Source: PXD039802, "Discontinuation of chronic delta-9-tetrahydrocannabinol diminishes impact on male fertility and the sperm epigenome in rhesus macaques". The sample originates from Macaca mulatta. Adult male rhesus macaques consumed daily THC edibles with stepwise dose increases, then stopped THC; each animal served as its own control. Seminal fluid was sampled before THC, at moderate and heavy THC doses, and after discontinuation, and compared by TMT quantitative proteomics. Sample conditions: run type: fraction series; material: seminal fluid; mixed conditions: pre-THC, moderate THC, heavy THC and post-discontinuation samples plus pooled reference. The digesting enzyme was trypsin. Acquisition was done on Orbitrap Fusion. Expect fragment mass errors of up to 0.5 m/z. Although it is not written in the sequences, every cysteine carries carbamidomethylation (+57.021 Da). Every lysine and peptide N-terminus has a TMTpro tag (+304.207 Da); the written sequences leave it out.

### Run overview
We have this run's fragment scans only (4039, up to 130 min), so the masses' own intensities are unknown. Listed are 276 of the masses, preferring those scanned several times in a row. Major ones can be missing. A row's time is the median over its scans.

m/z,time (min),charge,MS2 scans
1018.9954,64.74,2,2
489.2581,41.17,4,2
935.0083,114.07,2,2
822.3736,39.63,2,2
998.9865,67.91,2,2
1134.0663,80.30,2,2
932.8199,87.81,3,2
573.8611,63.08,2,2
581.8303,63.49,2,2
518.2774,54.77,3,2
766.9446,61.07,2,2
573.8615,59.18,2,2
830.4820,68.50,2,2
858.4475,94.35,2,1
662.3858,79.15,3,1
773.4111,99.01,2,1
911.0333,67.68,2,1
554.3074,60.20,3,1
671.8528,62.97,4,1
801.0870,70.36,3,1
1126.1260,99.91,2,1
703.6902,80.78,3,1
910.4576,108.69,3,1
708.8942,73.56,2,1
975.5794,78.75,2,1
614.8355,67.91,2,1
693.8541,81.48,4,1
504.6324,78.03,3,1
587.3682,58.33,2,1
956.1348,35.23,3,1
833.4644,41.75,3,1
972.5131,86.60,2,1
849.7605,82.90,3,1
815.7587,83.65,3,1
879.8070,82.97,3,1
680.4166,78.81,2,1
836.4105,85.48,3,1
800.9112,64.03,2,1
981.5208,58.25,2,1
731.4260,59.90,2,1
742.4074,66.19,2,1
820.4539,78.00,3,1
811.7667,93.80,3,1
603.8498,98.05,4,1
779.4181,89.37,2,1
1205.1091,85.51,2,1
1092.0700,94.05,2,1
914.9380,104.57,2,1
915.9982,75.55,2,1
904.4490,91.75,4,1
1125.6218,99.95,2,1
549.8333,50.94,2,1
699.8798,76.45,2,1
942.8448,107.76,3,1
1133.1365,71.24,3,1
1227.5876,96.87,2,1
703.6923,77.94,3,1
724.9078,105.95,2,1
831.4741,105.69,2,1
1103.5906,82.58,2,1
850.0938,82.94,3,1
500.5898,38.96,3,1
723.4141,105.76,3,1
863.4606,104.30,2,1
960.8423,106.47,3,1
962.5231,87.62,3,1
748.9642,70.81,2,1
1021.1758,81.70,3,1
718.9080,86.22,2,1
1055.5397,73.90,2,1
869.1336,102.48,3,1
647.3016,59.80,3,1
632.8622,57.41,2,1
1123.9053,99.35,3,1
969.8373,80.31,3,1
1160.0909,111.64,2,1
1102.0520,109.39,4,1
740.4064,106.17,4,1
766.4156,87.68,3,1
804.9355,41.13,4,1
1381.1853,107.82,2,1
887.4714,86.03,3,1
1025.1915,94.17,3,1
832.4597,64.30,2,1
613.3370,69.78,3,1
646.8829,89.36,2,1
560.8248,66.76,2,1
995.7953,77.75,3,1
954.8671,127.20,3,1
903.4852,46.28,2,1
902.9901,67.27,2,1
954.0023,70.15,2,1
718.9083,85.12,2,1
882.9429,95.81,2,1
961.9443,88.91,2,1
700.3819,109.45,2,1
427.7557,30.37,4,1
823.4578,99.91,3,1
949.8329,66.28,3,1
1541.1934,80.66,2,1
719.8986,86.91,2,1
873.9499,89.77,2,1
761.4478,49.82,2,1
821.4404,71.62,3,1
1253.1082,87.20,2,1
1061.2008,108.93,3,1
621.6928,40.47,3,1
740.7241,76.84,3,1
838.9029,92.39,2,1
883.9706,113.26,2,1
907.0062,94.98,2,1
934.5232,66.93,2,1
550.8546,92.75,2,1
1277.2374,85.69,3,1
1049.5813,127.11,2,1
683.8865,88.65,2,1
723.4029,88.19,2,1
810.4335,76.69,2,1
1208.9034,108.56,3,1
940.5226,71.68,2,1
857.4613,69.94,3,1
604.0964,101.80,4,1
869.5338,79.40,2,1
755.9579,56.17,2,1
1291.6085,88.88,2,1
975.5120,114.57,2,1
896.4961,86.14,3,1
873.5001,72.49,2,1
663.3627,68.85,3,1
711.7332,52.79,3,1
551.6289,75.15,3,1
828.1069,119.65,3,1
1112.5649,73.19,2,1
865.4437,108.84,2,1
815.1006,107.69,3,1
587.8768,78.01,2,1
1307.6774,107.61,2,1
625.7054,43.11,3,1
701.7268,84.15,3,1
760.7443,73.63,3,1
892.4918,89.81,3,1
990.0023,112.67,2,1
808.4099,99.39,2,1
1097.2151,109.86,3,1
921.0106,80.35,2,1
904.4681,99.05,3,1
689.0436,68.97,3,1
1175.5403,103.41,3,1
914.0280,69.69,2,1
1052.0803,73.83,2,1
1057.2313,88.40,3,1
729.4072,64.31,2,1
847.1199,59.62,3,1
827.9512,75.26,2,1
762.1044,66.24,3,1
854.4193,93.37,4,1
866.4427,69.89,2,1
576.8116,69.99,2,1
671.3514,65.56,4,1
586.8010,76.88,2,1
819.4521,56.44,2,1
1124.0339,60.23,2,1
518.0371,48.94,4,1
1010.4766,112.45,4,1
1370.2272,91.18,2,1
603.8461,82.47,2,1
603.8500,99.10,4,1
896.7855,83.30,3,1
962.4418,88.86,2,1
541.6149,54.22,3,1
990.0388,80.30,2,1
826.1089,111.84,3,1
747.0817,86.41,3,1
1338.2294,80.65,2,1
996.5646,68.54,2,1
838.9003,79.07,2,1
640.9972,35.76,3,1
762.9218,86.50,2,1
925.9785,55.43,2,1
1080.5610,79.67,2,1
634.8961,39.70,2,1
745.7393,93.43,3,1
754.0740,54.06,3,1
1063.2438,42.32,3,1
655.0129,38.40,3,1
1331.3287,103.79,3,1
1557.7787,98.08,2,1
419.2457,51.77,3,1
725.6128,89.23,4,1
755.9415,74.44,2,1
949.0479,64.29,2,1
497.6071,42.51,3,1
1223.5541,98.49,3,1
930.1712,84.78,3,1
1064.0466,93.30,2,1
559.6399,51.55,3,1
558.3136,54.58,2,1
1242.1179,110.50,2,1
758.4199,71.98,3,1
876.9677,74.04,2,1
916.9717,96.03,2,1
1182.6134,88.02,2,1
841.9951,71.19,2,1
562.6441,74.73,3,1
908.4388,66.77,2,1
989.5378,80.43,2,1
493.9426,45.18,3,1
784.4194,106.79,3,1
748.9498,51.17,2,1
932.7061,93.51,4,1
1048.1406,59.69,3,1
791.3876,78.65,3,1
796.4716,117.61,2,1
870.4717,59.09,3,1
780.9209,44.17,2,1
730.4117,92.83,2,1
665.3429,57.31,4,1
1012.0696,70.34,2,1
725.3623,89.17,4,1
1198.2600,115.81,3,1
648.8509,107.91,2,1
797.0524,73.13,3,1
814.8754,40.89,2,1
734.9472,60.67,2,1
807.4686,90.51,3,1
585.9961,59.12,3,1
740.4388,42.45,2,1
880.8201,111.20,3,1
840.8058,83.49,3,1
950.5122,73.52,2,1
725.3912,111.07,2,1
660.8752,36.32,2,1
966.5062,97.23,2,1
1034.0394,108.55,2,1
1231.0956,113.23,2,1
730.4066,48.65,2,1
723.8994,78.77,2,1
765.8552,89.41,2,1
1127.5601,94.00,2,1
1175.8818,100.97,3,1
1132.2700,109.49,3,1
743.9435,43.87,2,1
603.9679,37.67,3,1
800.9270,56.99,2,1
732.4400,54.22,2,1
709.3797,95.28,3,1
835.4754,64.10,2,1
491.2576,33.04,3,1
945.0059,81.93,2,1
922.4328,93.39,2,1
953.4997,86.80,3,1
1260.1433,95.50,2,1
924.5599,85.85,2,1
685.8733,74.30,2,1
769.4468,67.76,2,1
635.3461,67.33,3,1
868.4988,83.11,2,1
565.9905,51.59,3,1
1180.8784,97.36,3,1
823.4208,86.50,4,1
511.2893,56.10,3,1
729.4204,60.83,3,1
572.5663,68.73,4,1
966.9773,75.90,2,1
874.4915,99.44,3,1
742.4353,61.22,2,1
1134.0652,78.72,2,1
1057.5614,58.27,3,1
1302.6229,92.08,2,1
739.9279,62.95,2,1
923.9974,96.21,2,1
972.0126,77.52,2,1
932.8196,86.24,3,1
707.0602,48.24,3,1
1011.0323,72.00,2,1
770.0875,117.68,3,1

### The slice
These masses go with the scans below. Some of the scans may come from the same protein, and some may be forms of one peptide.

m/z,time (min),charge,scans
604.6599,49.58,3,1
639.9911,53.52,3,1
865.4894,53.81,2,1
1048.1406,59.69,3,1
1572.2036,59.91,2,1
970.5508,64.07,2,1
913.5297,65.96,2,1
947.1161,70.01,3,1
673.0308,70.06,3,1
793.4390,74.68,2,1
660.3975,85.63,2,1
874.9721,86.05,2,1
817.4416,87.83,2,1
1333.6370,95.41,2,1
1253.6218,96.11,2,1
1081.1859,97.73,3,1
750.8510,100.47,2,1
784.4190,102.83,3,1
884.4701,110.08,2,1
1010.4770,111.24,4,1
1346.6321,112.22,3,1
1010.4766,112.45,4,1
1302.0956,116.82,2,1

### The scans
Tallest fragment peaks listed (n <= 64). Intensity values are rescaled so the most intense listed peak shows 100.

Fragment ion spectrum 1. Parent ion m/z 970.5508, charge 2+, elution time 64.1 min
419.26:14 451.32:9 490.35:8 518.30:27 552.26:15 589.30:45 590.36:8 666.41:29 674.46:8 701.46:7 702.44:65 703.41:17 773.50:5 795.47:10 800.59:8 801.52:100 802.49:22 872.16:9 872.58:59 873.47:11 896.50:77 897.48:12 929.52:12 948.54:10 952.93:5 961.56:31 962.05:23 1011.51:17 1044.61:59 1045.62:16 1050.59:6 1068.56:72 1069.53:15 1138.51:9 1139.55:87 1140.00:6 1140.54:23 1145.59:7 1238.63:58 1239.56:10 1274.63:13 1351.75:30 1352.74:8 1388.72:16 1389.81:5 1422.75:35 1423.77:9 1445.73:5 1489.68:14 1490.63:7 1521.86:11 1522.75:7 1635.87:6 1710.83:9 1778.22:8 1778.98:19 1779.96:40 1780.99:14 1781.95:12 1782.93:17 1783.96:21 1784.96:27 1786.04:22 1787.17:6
Fragment annotation: 451.32 [y1 +K]; 552.26 [y2 +T]; 666.41 [y3 +N]; 795.47 [y4 +E]; 896.50 [y5 +T]; 1011.51 [y6 +D]; 1068.56 [y7 +G]; 1139.55 [y8 +A]; 1238.63 [y9 +V]; 1351.75 [y10 +L]; 1422.75 [y11 +A]; 1521.86 [y12 +V]; 419.26 [b1 +N]; 518.30 [b2 +V]; 589.30 [b3 +A]; 702.44 [b4 +L]; 801.52 [b5 +V]; 872.58 [b6 +A]; 929.52 [b7 +G]; 1044.61 [b8 +D]; 1145.59 [b9 +T]; 1274.63 [b10 +E]; 1388.72 [b11 +N]; 1489.68 [b12 +T]; 1050.59 [y7-18]; 490.35 [a2]; 674.46 [a4]; 773.50 [a5]; 961.56 [p-18^2]; 590.36 [b3+i]; 703.41 [b4+i]; 802.49 [b5+i]; 873.47 [b6+i]; 897.48 [y5+i]; 1045.62 [b8+i]; 1069.53 [y7+i]; 1239.56 [y9+i]; 1352.74 [y10+i]; 1389.81 [b11+i]; 1423.77 [y11+i]; 1490.63 [b12+i]; 1522.75 [y12+i]
Putative peptide: NVALVAGDTENTK
Confidence in the match: 99%
From: Extracellular matrix protein 1 (ECM1, A0A5K1UPK1)

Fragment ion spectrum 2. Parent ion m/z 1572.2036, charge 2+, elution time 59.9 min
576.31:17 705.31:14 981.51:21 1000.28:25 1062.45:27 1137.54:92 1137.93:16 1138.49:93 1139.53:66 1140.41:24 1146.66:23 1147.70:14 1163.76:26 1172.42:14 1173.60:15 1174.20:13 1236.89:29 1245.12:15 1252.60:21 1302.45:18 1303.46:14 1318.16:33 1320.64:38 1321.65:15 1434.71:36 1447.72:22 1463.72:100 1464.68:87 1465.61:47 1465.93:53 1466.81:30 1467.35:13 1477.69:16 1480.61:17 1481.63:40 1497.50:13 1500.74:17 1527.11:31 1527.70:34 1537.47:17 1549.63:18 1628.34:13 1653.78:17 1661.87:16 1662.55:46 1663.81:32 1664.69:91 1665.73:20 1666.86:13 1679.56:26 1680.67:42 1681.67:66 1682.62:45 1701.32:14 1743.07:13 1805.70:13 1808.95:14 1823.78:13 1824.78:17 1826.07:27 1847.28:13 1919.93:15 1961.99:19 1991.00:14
Fragment annotation: 576.31 [y5]; 705.31 [y6 +E]; 1137.54 [y7 +K]; 1252.60 [y8 +D]; 1664.69 [y12]; 1824.78 [y13 +C]; 1000.28 [b6]; 1172.42 [b8 +AT]; 1679.56 [b12]; 1447.72 [y10-17]; 1665.73 [y12+i]
Putative peptide: CCSAGCATFCSLPN(+0.98)DKEGSCPR
Confidence in the match: 25%
From: WAP four-disulfide core domain protein 2 (WFDC2, F7HII1), if the peptide is right

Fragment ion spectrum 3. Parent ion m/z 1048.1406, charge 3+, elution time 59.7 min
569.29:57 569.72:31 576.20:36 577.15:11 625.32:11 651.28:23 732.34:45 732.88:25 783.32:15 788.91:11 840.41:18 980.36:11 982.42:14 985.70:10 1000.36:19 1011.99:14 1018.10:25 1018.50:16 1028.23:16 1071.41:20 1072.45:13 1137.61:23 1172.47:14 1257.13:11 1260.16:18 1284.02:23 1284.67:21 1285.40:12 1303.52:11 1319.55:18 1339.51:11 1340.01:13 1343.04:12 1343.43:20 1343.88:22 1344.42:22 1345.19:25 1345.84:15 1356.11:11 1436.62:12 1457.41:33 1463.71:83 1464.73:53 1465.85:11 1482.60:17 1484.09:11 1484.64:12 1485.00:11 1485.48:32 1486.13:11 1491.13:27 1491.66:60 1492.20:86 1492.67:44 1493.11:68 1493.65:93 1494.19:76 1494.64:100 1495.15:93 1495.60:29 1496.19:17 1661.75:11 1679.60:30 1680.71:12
Fragment annotation: 576.20 [y5]; 1137.61 [y7 +KE]; 569.29 [y7^2]; 1463.71 [y10 +PND]; 732.34 [y10^2]; 788.91 [y11^2 +L]; 1340.01 [y21^2]; 625.32 [b2 +CC]; 783.32 [b4 +SA]; 1000.36 [b6 +GC]; 1071.41 [b7 +A]; 1172.47 [b8 +T]; 1319.55 [b9 +F]; 1679.60 [b12 +CSL]; 1284.02 [b17^2]; 1356.11 [b19^2 +GS]; 1436.62 [b20^2 +C]; 1484.64 [b21^2 +P]; 982.42 [b6-18]; 1303.52 [b18-18^2]; 840.41 [b5 or b12^2]; 577.15 [y5+i]; 1072.45 [b7+i]; 1464.73 [y10+i]; 1680.71 [b12+i]
Putative peptide: CCSAGCATFCSLPNDKEGSCPR
Confidence in the match: 99%
From: WAP four-disulfide core domain protein 2 (WFDC2, F7HII1)

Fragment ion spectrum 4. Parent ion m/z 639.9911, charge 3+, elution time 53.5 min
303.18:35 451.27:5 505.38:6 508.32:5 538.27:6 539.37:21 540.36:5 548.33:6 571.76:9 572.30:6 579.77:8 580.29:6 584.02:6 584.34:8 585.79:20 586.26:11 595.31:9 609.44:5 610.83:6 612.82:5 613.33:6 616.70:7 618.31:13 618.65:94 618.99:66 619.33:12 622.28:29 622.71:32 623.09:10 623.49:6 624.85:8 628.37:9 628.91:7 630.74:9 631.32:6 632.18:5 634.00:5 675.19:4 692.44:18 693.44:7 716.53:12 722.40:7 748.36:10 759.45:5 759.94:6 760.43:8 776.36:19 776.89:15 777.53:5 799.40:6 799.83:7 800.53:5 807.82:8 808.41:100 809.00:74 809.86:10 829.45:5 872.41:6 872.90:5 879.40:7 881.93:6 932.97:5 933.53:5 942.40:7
Fragment annotation: 303.18 [y2 +QR]; 748.36 [y6]; 942.40 [y8 +GH]; 505.38 [b2 +VT]; 716.53 [b4 +PN]; 829.45 [b5 +L]; 585.79 [b8^2 +M(+15.99)GH]; 722.40 [b10^2 +LC]; 808.41 [b12^2 +GN(+0.98)]; 872.41 [b13^2 +Q]; 618.31 [y5-17]; 584.34 [b3-18]
Putative peptide: VTPNLM(+15.99)GHLCGN(+0.98)QR
Confidence in the match: 98%
From: Extracellular matrix protein 1 (ECM1, A0A5K1UPK1)

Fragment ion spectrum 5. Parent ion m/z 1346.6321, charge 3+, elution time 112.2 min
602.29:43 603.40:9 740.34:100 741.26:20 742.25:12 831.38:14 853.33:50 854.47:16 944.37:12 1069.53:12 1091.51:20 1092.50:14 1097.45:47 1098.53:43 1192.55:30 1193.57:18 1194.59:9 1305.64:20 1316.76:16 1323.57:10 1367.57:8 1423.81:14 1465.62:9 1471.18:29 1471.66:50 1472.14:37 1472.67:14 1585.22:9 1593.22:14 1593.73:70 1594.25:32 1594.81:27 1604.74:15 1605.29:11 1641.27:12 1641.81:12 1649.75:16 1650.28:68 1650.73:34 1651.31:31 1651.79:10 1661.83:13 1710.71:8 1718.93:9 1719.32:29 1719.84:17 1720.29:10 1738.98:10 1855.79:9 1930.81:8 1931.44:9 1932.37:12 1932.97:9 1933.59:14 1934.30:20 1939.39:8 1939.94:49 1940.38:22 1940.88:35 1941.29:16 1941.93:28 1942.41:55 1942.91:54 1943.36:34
Fragment annotation: 602.29 [y5]; 831.38 [y7 +ND]; 944.37 [y8 +I]; 1091.51 [y9 +F]; 1192.55 [y10 +T]; 1305.64 [y11 +L]; 1471.66 [y22^2]; 1593.73 [y24^2 +PF]; 1650.28 [y25^2 +L]; 740.34 [b3 +CCD]; 853.33 [b4 +L]; 1097.45 [b6 +PF]; 1323.57 [b8 +PE]; 1367.57 [b17^2]; 1423.81 [b18^2 +L]; 1604.74 [b21^2 +TFI]; 1718.93 [b23^2 +ND]; 1855.79 [b25^2 +LC]; 1932.37 [b27^2 +GP]; 1069.53 [a6]; 1465.62 [b19-17^2 or b19-18^2]; 603.40 [y5+i]; 741.26 [b3+i]; 854.47 [b4+i]; 1092.50 [y9+i]; 1193.57 [y10+i]
Putative peptide: CCDLPFPEQACCAEEEKLTFINDLCGPR
Confidence in the match: 99%
From: Extracellular matrix protein 1 (ECM1, A0A5K1UPK1)

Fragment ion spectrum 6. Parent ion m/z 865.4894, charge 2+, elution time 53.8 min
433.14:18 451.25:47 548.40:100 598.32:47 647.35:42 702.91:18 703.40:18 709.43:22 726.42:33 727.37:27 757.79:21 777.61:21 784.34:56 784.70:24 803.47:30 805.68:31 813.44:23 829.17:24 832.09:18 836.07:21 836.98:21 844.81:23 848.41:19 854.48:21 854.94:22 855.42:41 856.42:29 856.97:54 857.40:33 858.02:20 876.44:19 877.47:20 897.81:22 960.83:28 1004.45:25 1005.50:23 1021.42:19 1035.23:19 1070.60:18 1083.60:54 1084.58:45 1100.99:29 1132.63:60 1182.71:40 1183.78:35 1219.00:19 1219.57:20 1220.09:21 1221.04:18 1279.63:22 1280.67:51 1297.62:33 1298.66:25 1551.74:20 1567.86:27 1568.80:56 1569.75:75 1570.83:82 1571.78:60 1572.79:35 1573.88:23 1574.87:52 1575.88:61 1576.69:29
Fragment annotation: 451.25 [y1 +K]; 598.32 [y2 +F]; 726.42 [y3 +Q]; 854.48 [y4 +Q]; 1083.60 [y6 +TQ]; 1182.71 [y7 +V]; 1297.62 [y8 +D]; 433.14 [b1 +Q]; 548.40 [b2 +D]; 647.35 [b3 +V]; 876.44 [b5 +TQ]; 1004.45 [b6 +Q]; 1132.63 [b7 +Q]; 1279.63 [b8 +F]; 709.43 [y3-17]; 1084.58 [y6+i]; 1183.78 [y7+i]; 1298.66 [y8+i]
Putative peptide: QDVTQQQFK
Confidence in the match: 99%
From: Proteasome activator complex subunit 4 (PSME4, H9ET09)

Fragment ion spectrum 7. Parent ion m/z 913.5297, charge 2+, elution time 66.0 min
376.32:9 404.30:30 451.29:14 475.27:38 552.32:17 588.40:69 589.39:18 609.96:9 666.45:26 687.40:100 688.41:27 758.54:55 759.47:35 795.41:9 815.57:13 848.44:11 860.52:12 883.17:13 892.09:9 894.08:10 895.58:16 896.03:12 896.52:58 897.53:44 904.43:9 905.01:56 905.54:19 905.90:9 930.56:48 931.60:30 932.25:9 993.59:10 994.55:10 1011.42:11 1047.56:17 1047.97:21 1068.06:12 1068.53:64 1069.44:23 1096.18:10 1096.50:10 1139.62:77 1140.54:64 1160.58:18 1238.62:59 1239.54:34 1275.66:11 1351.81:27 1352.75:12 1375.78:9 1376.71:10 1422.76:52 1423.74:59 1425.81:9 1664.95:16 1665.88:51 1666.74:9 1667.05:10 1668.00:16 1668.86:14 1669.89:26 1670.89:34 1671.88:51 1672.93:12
Compared with scan 1, this peptide measures about 114.04 Da lighter. Recurring here: that scan's y4, y5, y6, y7, y8, y9, y10 and y11. Shifted by that mass: scan 1's b2 to 404.30 (b1 here), b3 to 475.27 (b2 here), b4 to 588.40 (b3 here), b5 to 687.40 (b4 here), b6 to 758.54 (b5 here).
Fragment annotation: 451.29 [y1 +K]; 552.32 [y2 +T]; 666.45 [y3 +N]; 795.41 [y4 +E]; 896.52 [y5 +T]; 1011.42 [y6 +D]; 1068.53 [y7 +G]; 1139.62 [y8 +A]; 1238.62 [y9 +V]; 1351.81 [y10 +L]; 1422.76 [y11 +A]; 404.30 [b1 +V]; 475.27 [b2 +A]; 588.40 [b3 +L]; 687.40 [b4 +V]; 758.54 [b5 +A]; 815.57 [b6 +G]; 930.56 [b7 +D]; 1160.58 [b9 +TE]; 1375.78 [b11 +NT]; 993.59 [y6-18]; 376.32 [a1]; 905.01 [p-18^2]; 589.39 [b3+i]; 688.41 [b4+i]; 759.47 [b5+i]; 931.60 [b7+i]; 1069.44 [y7+i]; 1140.54 [y8+i]; 1239.54 [y9+i]; 1352.75 [y10+i]
Putative peptide: VALVAGDTENTK
Confidence in the match: 99%
From: Extracellular matrix protein 1 (ECM1, A0A5K1UPK1)

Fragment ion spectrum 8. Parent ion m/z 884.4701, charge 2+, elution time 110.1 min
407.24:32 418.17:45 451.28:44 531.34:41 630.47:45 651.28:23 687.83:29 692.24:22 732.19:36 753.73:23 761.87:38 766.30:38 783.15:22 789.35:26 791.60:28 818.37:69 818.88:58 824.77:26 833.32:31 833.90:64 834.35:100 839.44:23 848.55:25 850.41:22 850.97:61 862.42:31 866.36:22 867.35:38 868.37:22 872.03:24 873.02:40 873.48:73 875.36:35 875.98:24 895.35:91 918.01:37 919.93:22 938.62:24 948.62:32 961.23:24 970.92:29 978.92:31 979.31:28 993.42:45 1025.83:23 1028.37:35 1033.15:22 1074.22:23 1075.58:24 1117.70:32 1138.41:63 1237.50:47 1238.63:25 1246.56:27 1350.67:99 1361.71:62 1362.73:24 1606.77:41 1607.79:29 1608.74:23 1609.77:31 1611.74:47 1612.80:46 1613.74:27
Fragment annotation: 407.24 [y3 +TMR]; 651.28 [y5 +ED]; 895.35 [y7 +IM]; 1138.41 [y9 +QD]; 1237.50 [y10 +V]; 1350.67 [y11 +L]; 418.17 [b1 +L]; 531.34 [b2 +L]; 630.47 [b3 +V]; 873.48 [b5 +QD]; 1117.70 [b7 +IM]; 1246.56 [b8 +E]; 1361.71 [b9 +D]; 875.36 [p-18^2]; 1238.63 [y10+i]; 1362.73 [b9+i]
Putative peptide: LLVQDIMEDTMR
Confidence in the match: 99%
From: Macrophage colony-stimulating factor 1 (CSF1, F7HQ06)

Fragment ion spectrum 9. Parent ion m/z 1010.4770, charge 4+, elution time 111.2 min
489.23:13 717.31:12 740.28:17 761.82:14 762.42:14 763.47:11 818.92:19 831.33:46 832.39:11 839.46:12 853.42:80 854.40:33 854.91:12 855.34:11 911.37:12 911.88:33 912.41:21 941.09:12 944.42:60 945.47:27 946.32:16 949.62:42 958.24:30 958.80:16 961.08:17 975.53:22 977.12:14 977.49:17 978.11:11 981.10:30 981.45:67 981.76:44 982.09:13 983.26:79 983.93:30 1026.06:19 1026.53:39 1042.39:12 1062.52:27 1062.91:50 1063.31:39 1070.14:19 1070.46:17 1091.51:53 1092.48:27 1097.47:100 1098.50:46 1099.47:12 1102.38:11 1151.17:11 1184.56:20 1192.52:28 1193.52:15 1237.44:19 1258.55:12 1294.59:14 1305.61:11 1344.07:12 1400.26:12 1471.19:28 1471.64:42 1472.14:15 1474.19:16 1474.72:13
Fragment annotation: 489.23 [y4]; 717.31 [y6 +DL]; 831.33 [y7 +N]; 944.42 [y8 +I]; 1091.51 [y9 +F]; 1192.52 [y10 +T]; 1305.61 [y11 +L]; 1063.31 [y15^2]; 1258.55 [y18^2 +CCA]; 1294.59 [y19^2 +A]; 1471.64 [y22^2 +PEQ]; 981.45 [y22^3]; 740.28 [b3 +CCD]; 853.42 [b4 +L]; 1097.47 [b6 +PF]; 1151.17 [b16^2]; 1474.19 [b19^2 +KLT]; 832.39 [y7+i]; 854.40 [b4+i]; 945.47 [y8+i]; 1092.48 [y9+i]; 1193.52 [y10+i]
Putative peptide: CCDLPFPEQACCAEEEKLTFINDLCGPR via the M+1 peak
Confidence in the match: 90%
From: Extracellular matrix protein 1 (ECM1, A0A5K1UPK1)

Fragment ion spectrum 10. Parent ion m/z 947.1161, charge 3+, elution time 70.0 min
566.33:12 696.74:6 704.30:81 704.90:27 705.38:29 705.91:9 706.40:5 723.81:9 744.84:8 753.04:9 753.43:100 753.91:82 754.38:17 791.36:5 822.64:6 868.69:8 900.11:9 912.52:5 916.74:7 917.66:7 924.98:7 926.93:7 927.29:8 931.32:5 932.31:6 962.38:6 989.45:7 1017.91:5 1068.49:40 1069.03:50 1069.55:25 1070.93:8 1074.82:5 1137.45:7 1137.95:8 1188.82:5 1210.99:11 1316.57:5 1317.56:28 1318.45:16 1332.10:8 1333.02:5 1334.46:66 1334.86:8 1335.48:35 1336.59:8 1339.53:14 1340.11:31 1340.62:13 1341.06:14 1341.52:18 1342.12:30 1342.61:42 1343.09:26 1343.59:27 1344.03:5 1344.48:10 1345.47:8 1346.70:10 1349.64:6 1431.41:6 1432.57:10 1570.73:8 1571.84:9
Fragment annotation: 704.30 [y6]; 1334.46 [y11]; 1137.95 [y19^2]; 1210.99 [y20^2 +F]; 566.33 [b2 +NF]; 791.36 [b4 +PQ]; 1074.82 [b7 +LGL]; 753.43 [b10^2 +CRD]; 1068.49 [b15^2]; 1316.57 [y11-18]; 1317.56 [y11-17]; 1432.57 [y12-17]; 744.84 [b10-17^2 or b10-18^2]; 1318.45 [y11-17+i]
Putative peptide: NFPQLGLCRDQCQVDSQCPGR
Confidence in the match: 75%

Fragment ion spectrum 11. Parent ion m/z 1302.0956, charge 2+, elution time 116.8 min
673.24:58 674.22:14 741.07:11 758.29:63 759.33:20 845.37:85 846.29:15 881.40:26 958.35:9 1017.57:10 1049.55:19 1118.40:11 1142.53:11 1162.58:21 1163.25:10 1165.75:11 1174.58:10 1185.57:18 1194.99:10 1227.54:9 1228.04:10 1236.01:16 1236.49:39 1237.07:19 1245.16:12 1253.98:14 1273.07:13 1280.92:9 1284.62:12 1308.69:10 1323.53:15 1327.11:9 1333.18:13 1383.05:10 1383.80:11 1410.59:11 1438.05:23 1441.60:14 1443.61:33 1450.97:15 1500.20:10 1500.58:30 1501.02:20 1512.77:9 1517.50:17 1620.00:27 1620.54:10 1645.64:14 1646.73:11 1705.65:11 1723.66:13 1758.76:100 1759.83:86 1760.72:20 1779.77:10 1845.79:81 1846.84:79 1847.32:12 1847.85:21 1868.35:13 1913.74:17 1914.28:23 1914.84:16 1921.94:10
Fragment annotation: 758.29 [y7]; 845.37 [y8 +S]; 958.35 [y9 +L]; 1441.60 [y12 +CCY]; 881.40 [b4]; 1049.55 [b6 +PA]; 1162.58 [b7 +L]; 1645.64 [b10 +CCY]; 1758.76 [b11 +L]; 1845.79 [b12 +S]; 1705.65 [y15-17]; 759.33 [y7+i]; 846.29 [y8+i]; 1646.73 [b10+i]; 1759.83 [b11+i]; 1846.84 [b12+i]
Putative peptide: FWQDPALCCYLSPGDEQVN
Confidence in the match: 90%
From: Extracellular matrix protein 1 (ECM1, A0A5K1UPK1)

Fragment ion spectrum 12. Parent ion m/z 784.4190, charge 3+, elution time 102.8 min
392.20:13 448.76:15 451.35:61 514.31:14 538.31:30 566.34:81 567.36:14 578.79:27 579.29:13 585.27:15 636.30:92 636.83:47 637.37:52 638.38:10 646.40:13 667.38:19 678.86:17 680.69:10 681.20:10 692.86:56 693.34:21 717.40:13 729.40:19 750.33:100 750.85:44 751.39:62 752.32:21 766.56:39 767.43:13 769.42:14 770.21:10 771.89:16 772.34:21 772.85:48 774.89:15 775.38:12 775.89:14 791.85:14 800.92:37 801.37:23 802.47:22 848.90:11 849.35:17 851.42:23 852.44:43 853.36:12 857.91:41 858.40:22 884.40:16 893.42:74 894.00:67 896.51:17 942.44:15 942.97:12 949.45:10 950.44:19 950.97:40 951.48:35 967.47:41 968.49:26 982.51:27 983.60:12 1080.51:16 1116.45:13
Fragment annotation: 451.35 [y1 +K]; 566.34 [y2 +D]; 637.37 [y3 +A]; 751.39 [y4 +N]; 852.44 [y5 +T]; 967.47 [y6 +D]; 1080.51 [y7 +L]; 646.40 [b3 +IID]; 392.20 [b4^2 +H]; 896.51 [b5 +I]; 448.76 [b5^2]; 578.79 [b7^2 +ME]; 636.30 [b8^2 +D]; 692.86 [b9^2 +L]; 750.33 [b10^2 +D]; 800.92 [b11^2 +T]; 857.91 [b12^2 +N]; 893.42 [b13^2 +A]; 950.97 [b14^2 +D]; 949.45 [y6-18]; 950.44 [y6-17]; 791.85 [b11-18^2]; 848.90 [b12-18^2]; 884.40 [b13-18^2]; 514.31 [b6^2 or b2-17]; 567.36 [y2+i]; 638.38 [y3+i]; 752.32 [y4+i]; 968.49 [y6+i]
Putative peptide: IIDHIMEDLDTNADK
Confidence in the match: 99%
From: Protein S100 (S100A9, F7F8G8)

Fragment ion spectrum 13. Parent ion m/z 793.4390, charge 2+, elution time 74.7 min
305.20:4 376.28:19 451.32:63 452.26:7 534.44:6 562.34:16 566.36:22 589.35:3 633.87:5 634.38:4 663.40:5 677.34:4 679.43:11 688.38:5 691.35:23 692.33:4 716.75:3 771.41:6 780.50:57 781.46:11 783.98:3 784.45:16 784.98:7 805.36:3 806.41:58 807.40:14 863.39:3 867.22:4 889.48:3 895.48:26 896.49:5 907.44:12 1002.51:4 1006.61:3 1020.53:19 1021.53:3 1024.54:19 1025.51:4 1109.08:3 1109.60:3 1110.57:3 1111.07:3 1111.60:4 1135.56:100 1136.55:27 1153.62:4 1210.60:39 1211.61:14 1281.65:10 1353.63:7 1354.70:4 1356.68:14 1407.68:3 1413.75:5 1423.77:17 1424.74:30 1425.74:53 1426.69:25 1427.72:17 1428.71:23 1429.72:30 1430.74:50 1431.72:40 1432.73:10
Fragment annotation: 451.32 [y1 +K]; 566.36 [y2 +D]; 679.43 [y3 +L]; 780.50 [y4 +T]; 895.48 [y5 +D]; 1024.54 [y6 +E]; 1210.60 [y7 +W]; 376.28 [b1 +A]; 562.34 [b2 +W]; 691.35 [b3 +E]; 806.41 [b4 +D]; 907.44 [b5 +T]; 1020.53 [b6 +L]; 1135.56 [b7 +D]; 1006.61 [y6-18]; 889.48 [b5-18]; 1002.51 [b6-18]; 534.44 [a2]; 663.40 [a3]; 784.45 [p-18^2]; 452.26 [y1+i]; 692.33 [b3+i]; 781.46 [y4+i]; 807.40 [b4+i]; 896.49 [y5+i]; 1021.53 [b6+i]; 1025.51 [y6+i]; 1136.55 [b7+i]; 1211.61 [y7+i]
Putative peptide: AWEDTLDK
Confidence in the match: 99%
From: Extracellular matrix protein 1 (ECM1, A0A5K1UPK1)

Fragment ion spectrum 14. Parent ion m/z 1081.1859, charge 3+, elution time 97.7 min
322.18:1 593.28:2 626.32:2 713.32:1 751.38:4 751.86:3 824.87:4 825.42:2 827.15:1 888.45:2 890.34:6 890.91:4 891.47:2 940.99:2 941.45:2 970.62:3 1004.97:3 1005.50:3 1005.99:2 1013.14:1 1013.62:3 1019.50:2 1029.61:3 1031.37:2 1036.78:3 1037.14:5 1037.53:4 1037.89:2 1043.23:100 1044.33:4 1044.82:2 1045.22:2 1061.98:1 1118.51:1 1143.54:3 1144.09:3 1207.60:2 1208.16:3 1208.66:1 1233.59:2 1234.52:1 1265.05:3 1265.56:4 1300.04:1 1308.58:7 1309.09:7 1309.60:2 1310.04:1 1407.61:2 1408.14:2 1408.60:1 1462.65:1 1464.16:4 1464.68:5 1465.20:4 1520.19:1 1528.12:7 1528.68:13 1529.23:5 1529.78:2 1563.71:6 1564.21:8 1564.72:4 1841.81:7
Fragment annotation: nothing assigned
Putative peptide: no peptide assigned

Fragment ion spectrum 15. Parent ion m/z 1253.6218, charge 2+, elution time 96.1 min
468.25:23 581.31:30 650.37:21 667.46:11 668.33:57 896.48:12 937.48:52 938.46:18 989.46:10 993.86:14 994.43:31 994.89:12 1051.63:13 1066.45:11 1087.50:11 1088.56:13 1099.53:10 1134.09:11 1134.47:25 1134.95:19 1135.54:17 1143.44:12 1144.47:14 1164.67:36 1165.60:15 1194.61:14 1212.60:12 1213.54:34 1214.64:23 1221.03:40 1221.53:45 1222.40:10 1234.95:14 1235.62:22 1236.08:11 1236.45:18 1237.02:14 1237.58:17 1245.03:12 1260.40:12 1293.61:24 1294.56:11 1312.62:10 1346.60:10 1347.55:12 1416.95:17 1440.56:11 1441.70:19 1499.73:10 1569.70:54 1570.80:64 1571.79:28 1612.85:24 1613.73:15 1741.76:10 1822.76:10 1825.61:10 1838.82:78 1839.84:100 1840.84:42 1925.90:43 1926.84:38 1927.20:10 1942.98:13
Fragment annotation: 1099.53 [y8]; 1213.54 [y9 +N]; 1312.62 [y10 +V]; 1440.56 [y11 +Q]; 1569.70 [y12 +E]; 1741.76 [y14 +GD]; 1838.82 [y15 +P]; 1925.90 [y16 +S]; 468.25 [b1 +Y]; 581.31 [b2 +L]; 668.33 [b3 +S]; 937.48 [b6 +PGD]; 1066.45 [b7 +E]; 1194.61 [b8 +Q]; 1293.61 [b9 +V]; 650.37 [b3-18]; 938.46 [b6+i]; 1214.64 [y9+i]; 1294.56 [b9+i]; 1570.80 [y12+i]; 1839.84 [y15+i]; 1926.84 [y16+i]
Putative peptide: YLSPGDEQVNCFNINYLR
Confidence in the match: 99%
From: Extracellular matrix protein 1 (ECM1, A0A5K1UPK1)

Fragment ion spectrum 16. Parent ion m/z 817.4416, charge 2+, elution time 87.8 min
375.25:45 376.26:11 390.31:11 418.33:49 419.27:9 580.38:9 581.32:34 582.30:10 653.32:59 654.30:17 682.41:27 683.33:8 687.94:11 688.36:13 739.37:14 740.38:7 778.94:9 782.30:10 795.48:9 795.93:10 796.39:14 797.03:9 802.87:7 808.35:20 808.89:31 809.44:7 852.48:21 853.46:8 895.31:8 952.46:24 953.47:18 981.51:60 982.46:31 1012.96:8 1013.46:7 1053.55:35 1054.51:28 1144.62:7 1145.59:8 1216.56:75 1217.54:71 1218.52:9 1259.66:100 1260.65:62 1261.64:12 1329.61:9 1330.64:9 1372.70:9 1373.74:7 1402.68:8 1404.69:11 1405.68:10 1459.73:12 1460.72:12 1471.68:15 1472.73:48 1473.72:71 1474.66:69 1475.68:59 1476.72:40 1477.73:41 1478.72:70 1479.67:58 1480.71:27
Fragment annotation: 375.25 [y3 +LSR]; 653.32 [y5 +YD]; 782.30 [y6 +E]; 895.31 [y7 +L]; 952.46 [y8 +G]; 1053.55 [y9 +T]; 1216.56 [y10 +Y]; 418.33 [b1 +L]; 581.32 [b2 +Y]; 682.41 [b3 +T]; 739.37 [b4 +G]; 852.48 [b5 +L]; 981.51 [b6 +E]; 1144.62 [b7 +Y]; 1259.66 [b8 +D]; 1372.70 [b9 +L]; 1459.73 [b10 +S]; 390.31 [a1]; 808.89 [p-18^2]; 376.26 [y3+i]; 419.27 [b1+i]; 582.30 [b2+i]; 654.30 [y5+i]; 683.33 [b3+i]; 740.38 [b4+i]; 853.46 [b5+i]; 953.47 [y8+i]; 982.46 [b6+i]; 1054.51 [y9+i]; 1217.54 [y10+i]; 1260.65 [b8+i]; 1373.74 [b9+i]; 1460.72 [b10+i]
Putative peptide: LYTGLEYDLSR
Confidence in the match: 99%
From: Proteasome activator complex subunit 4 (PSME4, H9ET09)

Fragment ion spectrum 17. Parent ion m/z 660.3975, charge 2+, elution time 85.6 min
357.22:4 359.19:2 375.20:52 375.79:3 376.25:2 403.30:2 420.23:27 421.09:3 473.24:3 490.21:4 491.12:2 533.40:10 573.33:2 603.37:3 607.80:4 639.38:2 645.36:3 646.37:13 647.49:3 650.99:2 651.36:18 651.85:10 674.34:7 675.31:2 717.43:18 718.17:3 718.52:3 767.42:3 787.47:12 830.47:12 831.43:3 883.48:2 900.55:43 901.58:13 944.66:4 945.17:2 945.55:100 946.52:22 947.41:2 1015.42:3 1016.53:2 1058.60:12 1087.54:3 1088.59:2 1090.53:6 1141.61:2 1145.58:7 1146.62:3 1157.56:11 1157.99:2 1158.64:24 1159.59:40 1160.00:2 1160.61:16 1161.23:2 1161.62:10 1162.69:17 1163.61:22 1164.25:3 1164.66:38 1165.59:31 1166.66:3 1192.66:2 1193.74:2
Fragment annotation: 375.20 [y3 +ISR]; 490.21 [y4 +D]; 603.37 [y5 +I]; 674.34 [y6 +A]; 787.47 [y7 +L]; 900.55 [y8 +I]; 420.23 [b1 +D]; 533.40 [b2 +I]; 646.37 [b3 +L]; 717.43 [b4 +A]; 830.47 [b5 +I]; 945.55 [b6 +D]; 1058.60 [b7 +I]; 1145.58 [b8 +S]; 357.22 [y3-18]; 473.24 [y4-17]; 651.36 [p-18^2]; 421.09 [b1+i]; 491.12 [y4+i]; 647.49 [b3+i]; 675.31 [y6+i]; 831.43 [b5+i]; 901.58 [y8+i]; 946.52 [b6+i]; 1146.62 [b8+i]
Putative peptide: DILAIDISR
Confidence in the match: 99%
From: Extracellular matrix protein 1 (ECM1, A0A5K1UPK1)

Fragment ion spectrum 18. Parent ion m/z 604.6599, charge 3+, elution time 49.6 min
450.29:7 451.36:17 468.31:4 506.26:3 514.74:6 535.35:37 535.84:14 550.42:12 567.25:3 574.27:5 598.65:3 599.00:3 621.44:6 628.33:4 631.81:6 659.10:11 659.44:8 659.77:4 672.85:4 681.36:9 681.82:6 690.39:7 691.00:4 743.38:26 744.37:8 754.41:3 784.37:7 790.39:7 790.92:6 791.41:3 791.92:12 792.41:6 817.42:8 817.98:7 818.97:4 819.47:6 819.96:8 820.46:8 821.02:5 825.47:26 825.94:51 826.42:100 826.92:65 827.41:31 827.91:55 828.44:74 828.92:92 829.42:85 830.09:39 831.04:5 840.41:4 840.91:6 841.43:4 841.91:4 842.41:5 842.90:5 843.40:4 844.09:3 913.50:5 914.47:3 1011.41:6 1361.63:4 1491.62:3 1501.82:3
Fragment annotation: 451.36 [y1 +K]; 550.42 [y2 +V]; 621.44 [y3 +A]; 784.37 [y4 +Y]; 913.50 [y5 +E]; 535.35 [y6^2 +R]; 468.31 [b1 +Y]; 628.33 [b2 +C]; 743.38 [b3 +D]; 450.29 [b4^2 +R]; 514.74 [b5^2 +E]; 631.81 [b7^2 +YA]; 1361.63 [b8 +V]; 681.36 [b8^2]; 744.37 [b3+i]; 914.47 [y5+i]
Putative peptide: YCDREYAVK
Confidence in the match: 90%
From: Extracellular matrix protein 1 (ECM1, A0A5K1UPK1)

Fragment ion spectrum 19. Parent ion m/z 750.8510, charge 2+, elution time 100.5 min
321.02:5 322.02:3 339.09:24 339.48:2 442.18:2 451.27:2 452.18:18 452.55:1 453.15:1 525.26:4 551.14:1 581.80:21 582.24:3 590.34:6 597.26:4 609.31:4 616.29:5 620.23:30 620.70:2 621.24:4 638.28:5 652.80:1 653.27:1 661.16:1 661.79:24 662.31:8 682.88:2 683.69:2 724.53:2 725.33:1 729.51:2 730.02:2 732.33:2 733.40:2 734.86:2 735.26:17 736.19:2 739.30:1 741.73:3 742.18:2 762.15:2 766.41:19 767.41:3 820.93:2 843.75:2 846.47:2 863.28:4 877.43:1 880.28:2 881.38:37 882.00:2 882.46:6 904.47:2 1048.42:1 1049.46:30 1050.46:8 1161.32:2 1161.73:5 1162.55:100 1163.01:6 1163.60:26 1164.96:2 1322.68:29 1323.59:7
Compared with scan 11, this peptide measures about 1102.49 Da lighter. Shared peaks include that scan's b4 and b7. Shifted by that mass: scan 11's y12 to 339.09 (y2 here).
Fragment annotation: 339.09 [y2 +CC]; 620.23 [y5 +PAL]; 735.26 [y6 +D]; 863.28 [y7 +Q]; 1049.46 [y8 +W]; 638.28 [b2 +FW]; 766.41 [b3 +Q]; 881.38 [b4 +D]; 1162.55 [b7 +PAL]; 1322.68 [b8 +C]; 321.02 [y2-18]; 452.18 [y3 or b1]; 741.73 [p-18^2]; 736.19 [y6+i]; 767.41 [b3+i]; 1050.46 [y8+i]; 1323.59 [b8+i]
Putative peptide: FWQDPALCC
Confidence in the match: 99%
From: Extracellular matrix protein 1 (ECM1, A0A5K1UPK1)

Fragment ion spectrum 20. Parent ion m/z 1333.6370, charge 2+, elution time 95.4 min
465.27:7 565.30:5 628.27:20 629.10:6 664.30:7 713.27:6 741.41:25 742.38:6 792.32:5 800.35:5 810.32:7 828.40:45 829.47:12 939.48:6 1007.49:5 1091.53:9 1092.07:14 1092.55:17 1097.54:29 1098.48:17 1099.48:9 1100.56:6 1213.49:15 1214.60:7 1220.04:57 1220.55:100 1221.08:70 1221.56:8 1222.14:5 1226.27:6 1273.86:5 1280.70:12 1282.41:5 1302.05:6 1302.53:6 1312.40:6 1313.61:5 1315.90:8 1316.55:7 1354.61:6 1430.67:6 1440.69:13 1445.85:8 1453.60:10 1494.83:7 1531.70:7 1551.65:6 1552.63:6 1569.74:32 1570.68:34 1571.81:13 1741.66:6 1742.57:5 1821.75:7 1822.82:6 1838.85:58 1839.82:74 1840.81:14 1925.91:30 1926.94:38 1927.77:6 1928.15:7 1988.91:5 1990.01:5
Relative to scan 15, the neutral mass is about 160.03 Da heavier. The peaks in common include scan 15's y8, y9, y11, y12, y14, y15 and y16. Shifted by that mass: that scan's b1 to 628.27 (b2 here), b2 to 741.41 (b3 here), b3 to 828.40 (b4 here), b6 to 1097.54 (b7 here), b8 to 1354.61 (b9 here).
Fragment annotation: 565.30 [y4]; 792.32 [y6 +NI]; 939.48 [y7 +F]; 1099.48 [y8 +C]; 1213.49 [y9 +N]; 1440.69 [y11 +QV]; 1569.74 [y12 +E]; 1741.66 [y14 +GD]; 1838.85 [y15 +P]; 1925.91 [y16 +S]; 465.27 [b1 +C]; 628.27 [b2 +Y]; 741.41 [b3 +L]; 828.40 [b4 +S]; 1097.54 [b7 +PGD]; 1354.61 [b9 +EQ]; 1453.60 [b10 +V]; 1988.91 [b14]; 1551.65 [y12-18]; 1821.75 [y15-17]; 1092.55 [y18-18^2]; 810.32 [b4-18]; 713.27 [a3]; 800.35 [a4]; 629.10 [b2+i]; 742.38 [b3+i]; 829.47 [b4+i]; 1098.48 [b7+i]; 1100.56 [y8+i]; 1214.60 [y9+i]; 1570.68 [y12+i]; 1742.57 [y14+i]; 1822.82 [y15-17+i]; 1839.82 [y15+i]; 1926.94 [y16+i]; 1990.01 [b14+i]
Putative peptide: CYLSPGDEQVNCFNINYLR
Confidence in the match: 99%
From: Extracellular matrix protein 1 (ECM1, A0A5K1UPK1)

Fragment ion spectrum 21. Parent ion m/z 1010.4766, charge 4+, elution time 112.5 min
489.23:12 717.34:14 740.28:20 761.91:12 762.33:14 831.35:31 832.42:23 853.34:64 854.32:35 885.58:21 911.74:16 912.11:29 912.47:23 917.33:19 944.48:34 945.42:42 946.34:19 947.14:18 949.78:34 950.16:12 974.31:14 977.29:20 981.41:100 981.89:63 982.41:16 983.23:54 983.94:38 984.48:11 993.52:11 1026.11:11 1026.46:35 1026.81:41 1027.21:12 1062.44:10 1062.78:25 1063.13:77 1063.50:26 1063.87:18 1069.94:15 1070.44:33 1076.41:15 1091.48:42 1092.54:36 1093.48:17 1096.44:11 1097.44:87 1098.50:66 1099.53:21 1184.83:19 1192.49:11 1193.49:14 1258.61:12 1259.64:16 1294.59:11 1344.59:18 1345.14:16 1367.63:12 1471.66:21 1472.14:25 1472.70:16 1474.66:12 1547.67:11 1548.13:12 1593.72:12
Fragment annotation: 489.23 [y4]; 717.34 [y6 +DL]; 831.35 [y7 +N]; 944.48 [y8 +I]; 1091.48 [y9 +F]; 1192.49 [y10 +T]; 1063.13 [y15^2]; 1258.61 [y18^2 +CCA]; 1294.59 [y19^2 +A]; 1471.66 [y22^2 +PEQ]; 981.41 [y22^3]; 1593.72 [y24^2 +PF]; 740.28 [b3 +CCD]; 853.34 [b4 +L]; 1097.44 [b6 +PF]; 1474.66 [b19^2]; 1548.13 [b20^2 +F]; 854.32 [b4+i]; 1092.54 [y9+i]
Putative peptide: CCDLPFPEQACCAEEEKLTFINDLCGPR via the M+1 peak
Confidence in the match: 55%
Alternative assignments: CCDLPFPEQ(+0.98)ACCAEEEKLTFINDLCGPR - 40%; CCDLPFPEQACCAEEEKLTFIN(+0.98)DLCGPR - 5%
The 1 Da shift has two readings: isotope or deamidation.
From: Extracellular matrix protein 1 (ECM1, A0A5K1UPK1)

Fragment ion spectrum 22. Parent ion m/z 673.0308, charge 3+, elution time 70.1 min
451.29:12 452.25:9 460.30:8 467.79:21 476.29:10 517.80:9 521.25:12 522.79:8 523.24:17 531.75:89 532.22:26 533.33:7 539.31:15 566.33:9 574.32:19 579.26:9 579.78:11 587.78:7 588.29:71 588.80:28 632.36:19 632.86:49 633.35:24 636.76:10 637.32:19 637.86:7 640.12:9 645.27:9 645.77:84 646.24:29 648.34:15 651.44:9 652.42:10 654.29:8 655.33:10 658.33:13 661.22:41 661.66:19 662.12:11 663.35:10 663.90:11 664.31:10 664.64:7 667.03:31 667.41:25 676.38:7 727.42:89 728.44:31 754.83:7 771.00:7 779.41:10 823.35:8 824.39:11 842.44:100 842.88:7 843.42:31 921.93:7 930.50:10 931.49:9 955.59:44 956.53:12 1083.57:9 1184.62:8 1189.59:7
Fragment annotation: 460.30 [y4]; 727.42 [y7 +GPI]; 842.44 [y8 +D]; 955.59 [y9 +L]; 1083.57 [y10 +Q]; 539.31 [b2 +FS]; 676.38 [b3 +H]; 467.79 [b6^2 +SGN]; 531.75 [b7^2 +Q]; 588.29 [b8^2 +L]; 645.77 [b9^2 +D]; 779.41 [b12^2 +GPI]; 921.93 [b15^2 +TAL]; 652.42 [y6-18]; 521.25 [b2-18]; 658.33 [b3-18]; 648.34 [a3]; 667.03 [p-18^3]; 728.44 [y7+i]; 956.53 [y9+i]
Putative peptide: FSHSGNQLDGPITALR
Confidence in the match: 99%
From: Zymogen granule membrane protein 16 (EGK_12648, F6YBH9)

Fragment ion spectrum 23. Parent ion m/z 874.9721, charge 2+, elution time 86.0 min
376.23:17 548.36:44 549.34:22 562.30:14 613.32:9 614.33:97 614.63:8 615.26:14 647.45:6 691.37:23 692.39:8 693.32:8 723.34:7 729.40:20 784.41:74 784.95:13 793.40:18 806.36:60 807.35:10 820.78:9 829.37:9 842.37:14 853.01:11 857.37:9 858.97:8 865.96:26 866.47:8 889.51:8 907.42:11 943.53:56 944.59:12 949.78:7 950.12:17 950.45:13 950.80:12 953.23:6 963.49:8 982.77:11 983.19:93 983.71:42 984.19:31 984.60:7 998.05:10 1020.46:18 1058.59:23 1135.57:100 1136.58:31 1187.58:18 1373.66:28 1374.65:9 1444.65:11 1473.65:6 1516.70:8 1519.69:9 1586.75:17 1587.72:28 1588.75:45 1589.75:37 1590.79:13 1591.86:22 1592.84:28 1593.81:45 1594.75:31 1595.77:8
Against scan 13, this peptide measures about 163.07 Da heavier. The peaks in common include scan 13's b1, b2, b3, b4, b5, b6 and b7. Shifted by that mass: scan 13's y1 to 614.33 (y2 here), y2 to 729.40 (y3 here), y3 to 842.37 (y4 here), y4 to 943.53 (y5 here), y5 to 1058.59 (y6 here).
Fragment annotation: 614.33 [y2 +KY]; 729.40 [y3 +D]; 842.37 [y4 +L]; 943.53 [y5 +T]; 1058.59 [y6 +D]; 1187.58 [y7 +E]; 1373.66 [y8 +W]; 376.23 [b1 +A]; 562.30 [b2 +W]; 691.37 [b3 +E]; 806.36 [b4 +D]; 907.42 [b5 +T]; 1020.46 [b6 +L]; 1135.57 [b7 +D]; 784.41 [b8^2 +K]; 889.51 [b5-18]; 865.96 [p-18^2]; 692.39 [b3+i]; 807.35 [b4+i]; 944.59 [y5+i]; 1136.58 [b7+i]; 1374.65 [y8+i]
Putative peptide: AWEDTLDKY
Confidence in the match: 99%
From: Extracellular matrix protein 1 (ECM1, A0A5K1UPK1)

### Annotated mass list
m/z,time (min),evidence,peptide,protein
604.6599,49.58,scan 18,YCDREYAVK,ECM1
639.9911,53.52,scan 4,VTPNLM(+15.99)GHLCGN(+0.98)QR,ECM1
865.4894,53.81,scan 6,QDVTQQQFK,PSME4
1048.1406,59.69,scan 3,CCSAGCATFCSLPNDKEGSCPR,WFDC2
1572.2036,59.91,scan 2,CCSAGCATFCSLPN(+0.98)DKEGSCPR (only a guess),"WFDC2, if the peptide is right"
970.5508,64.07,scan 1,NVALVAGDTENTK,ECM1
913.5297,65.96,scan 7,VALVAGDTENTK,ECM1
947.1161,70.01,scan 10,NFPQLGLCRDQCQVDSQCPGR (uncertain),-
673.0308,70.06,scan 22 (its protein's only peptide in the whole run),FSHSGNQLDGPITALR,Zymogen granule membrane protein 16 (F6YBH9) (rests on one peptide)
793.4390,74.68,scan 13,AWEDTLDK,ECM1
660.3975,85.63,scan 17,DILAIDISR,ECM1
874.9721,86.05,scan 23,AWEDTLDKY,ECM1
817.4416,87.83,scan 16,LYTGLEYDLSR,PSME4
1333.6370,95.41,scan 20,CYLSPGDEQVNCFNINYLR,ECM1
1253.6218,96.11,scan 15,YLSPGDEQVNCFNINYLR,ECM1
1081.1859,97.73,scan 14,not assigned,-
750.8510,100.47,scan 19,FWQDPALCC,ECM1
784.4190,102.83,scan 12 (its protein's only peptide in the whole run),IIDHIMEDLDTNADK,S100A9 (rests on one peptide)
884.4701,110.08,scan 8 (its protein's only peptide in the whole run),LLVQDIMEDTMR,CSF1 (rests on one peptide)
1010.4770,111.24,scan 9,CCDLPFPEQACCAEEEKLTFINDLCGPR via the M+1 peak,ECM1
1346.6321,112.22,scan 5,CCDLPFPEQACCAEEEKLTFINDLCGPR,ECM1
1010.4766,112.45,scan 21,CCDLPFPEQACCAEEEKLTFINDLCGPR via the M+1 peak (uncertain),ECM1
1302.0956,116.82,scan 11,FWQDPALCCYLSPGDEQVN,ECM1

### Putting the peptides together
- Scans 1, 4, 5, 7, 9, 11, 13, 15, 17, 18, 19, 20, 21 and 23: 12 peptides of Extracellular matrix protein 1 (ECM1, A0A5K1UPK1). These scans cover residues 388-404, 435-457, 476-503 and 506-545 of its 567 residues.
- Scans 6 and 16: 2 peptides of Proteasome activator complex subunit 4 (PSME4, H9ET09). These scans cover residues 851-861 and 1017-1025 of its 1843 residues.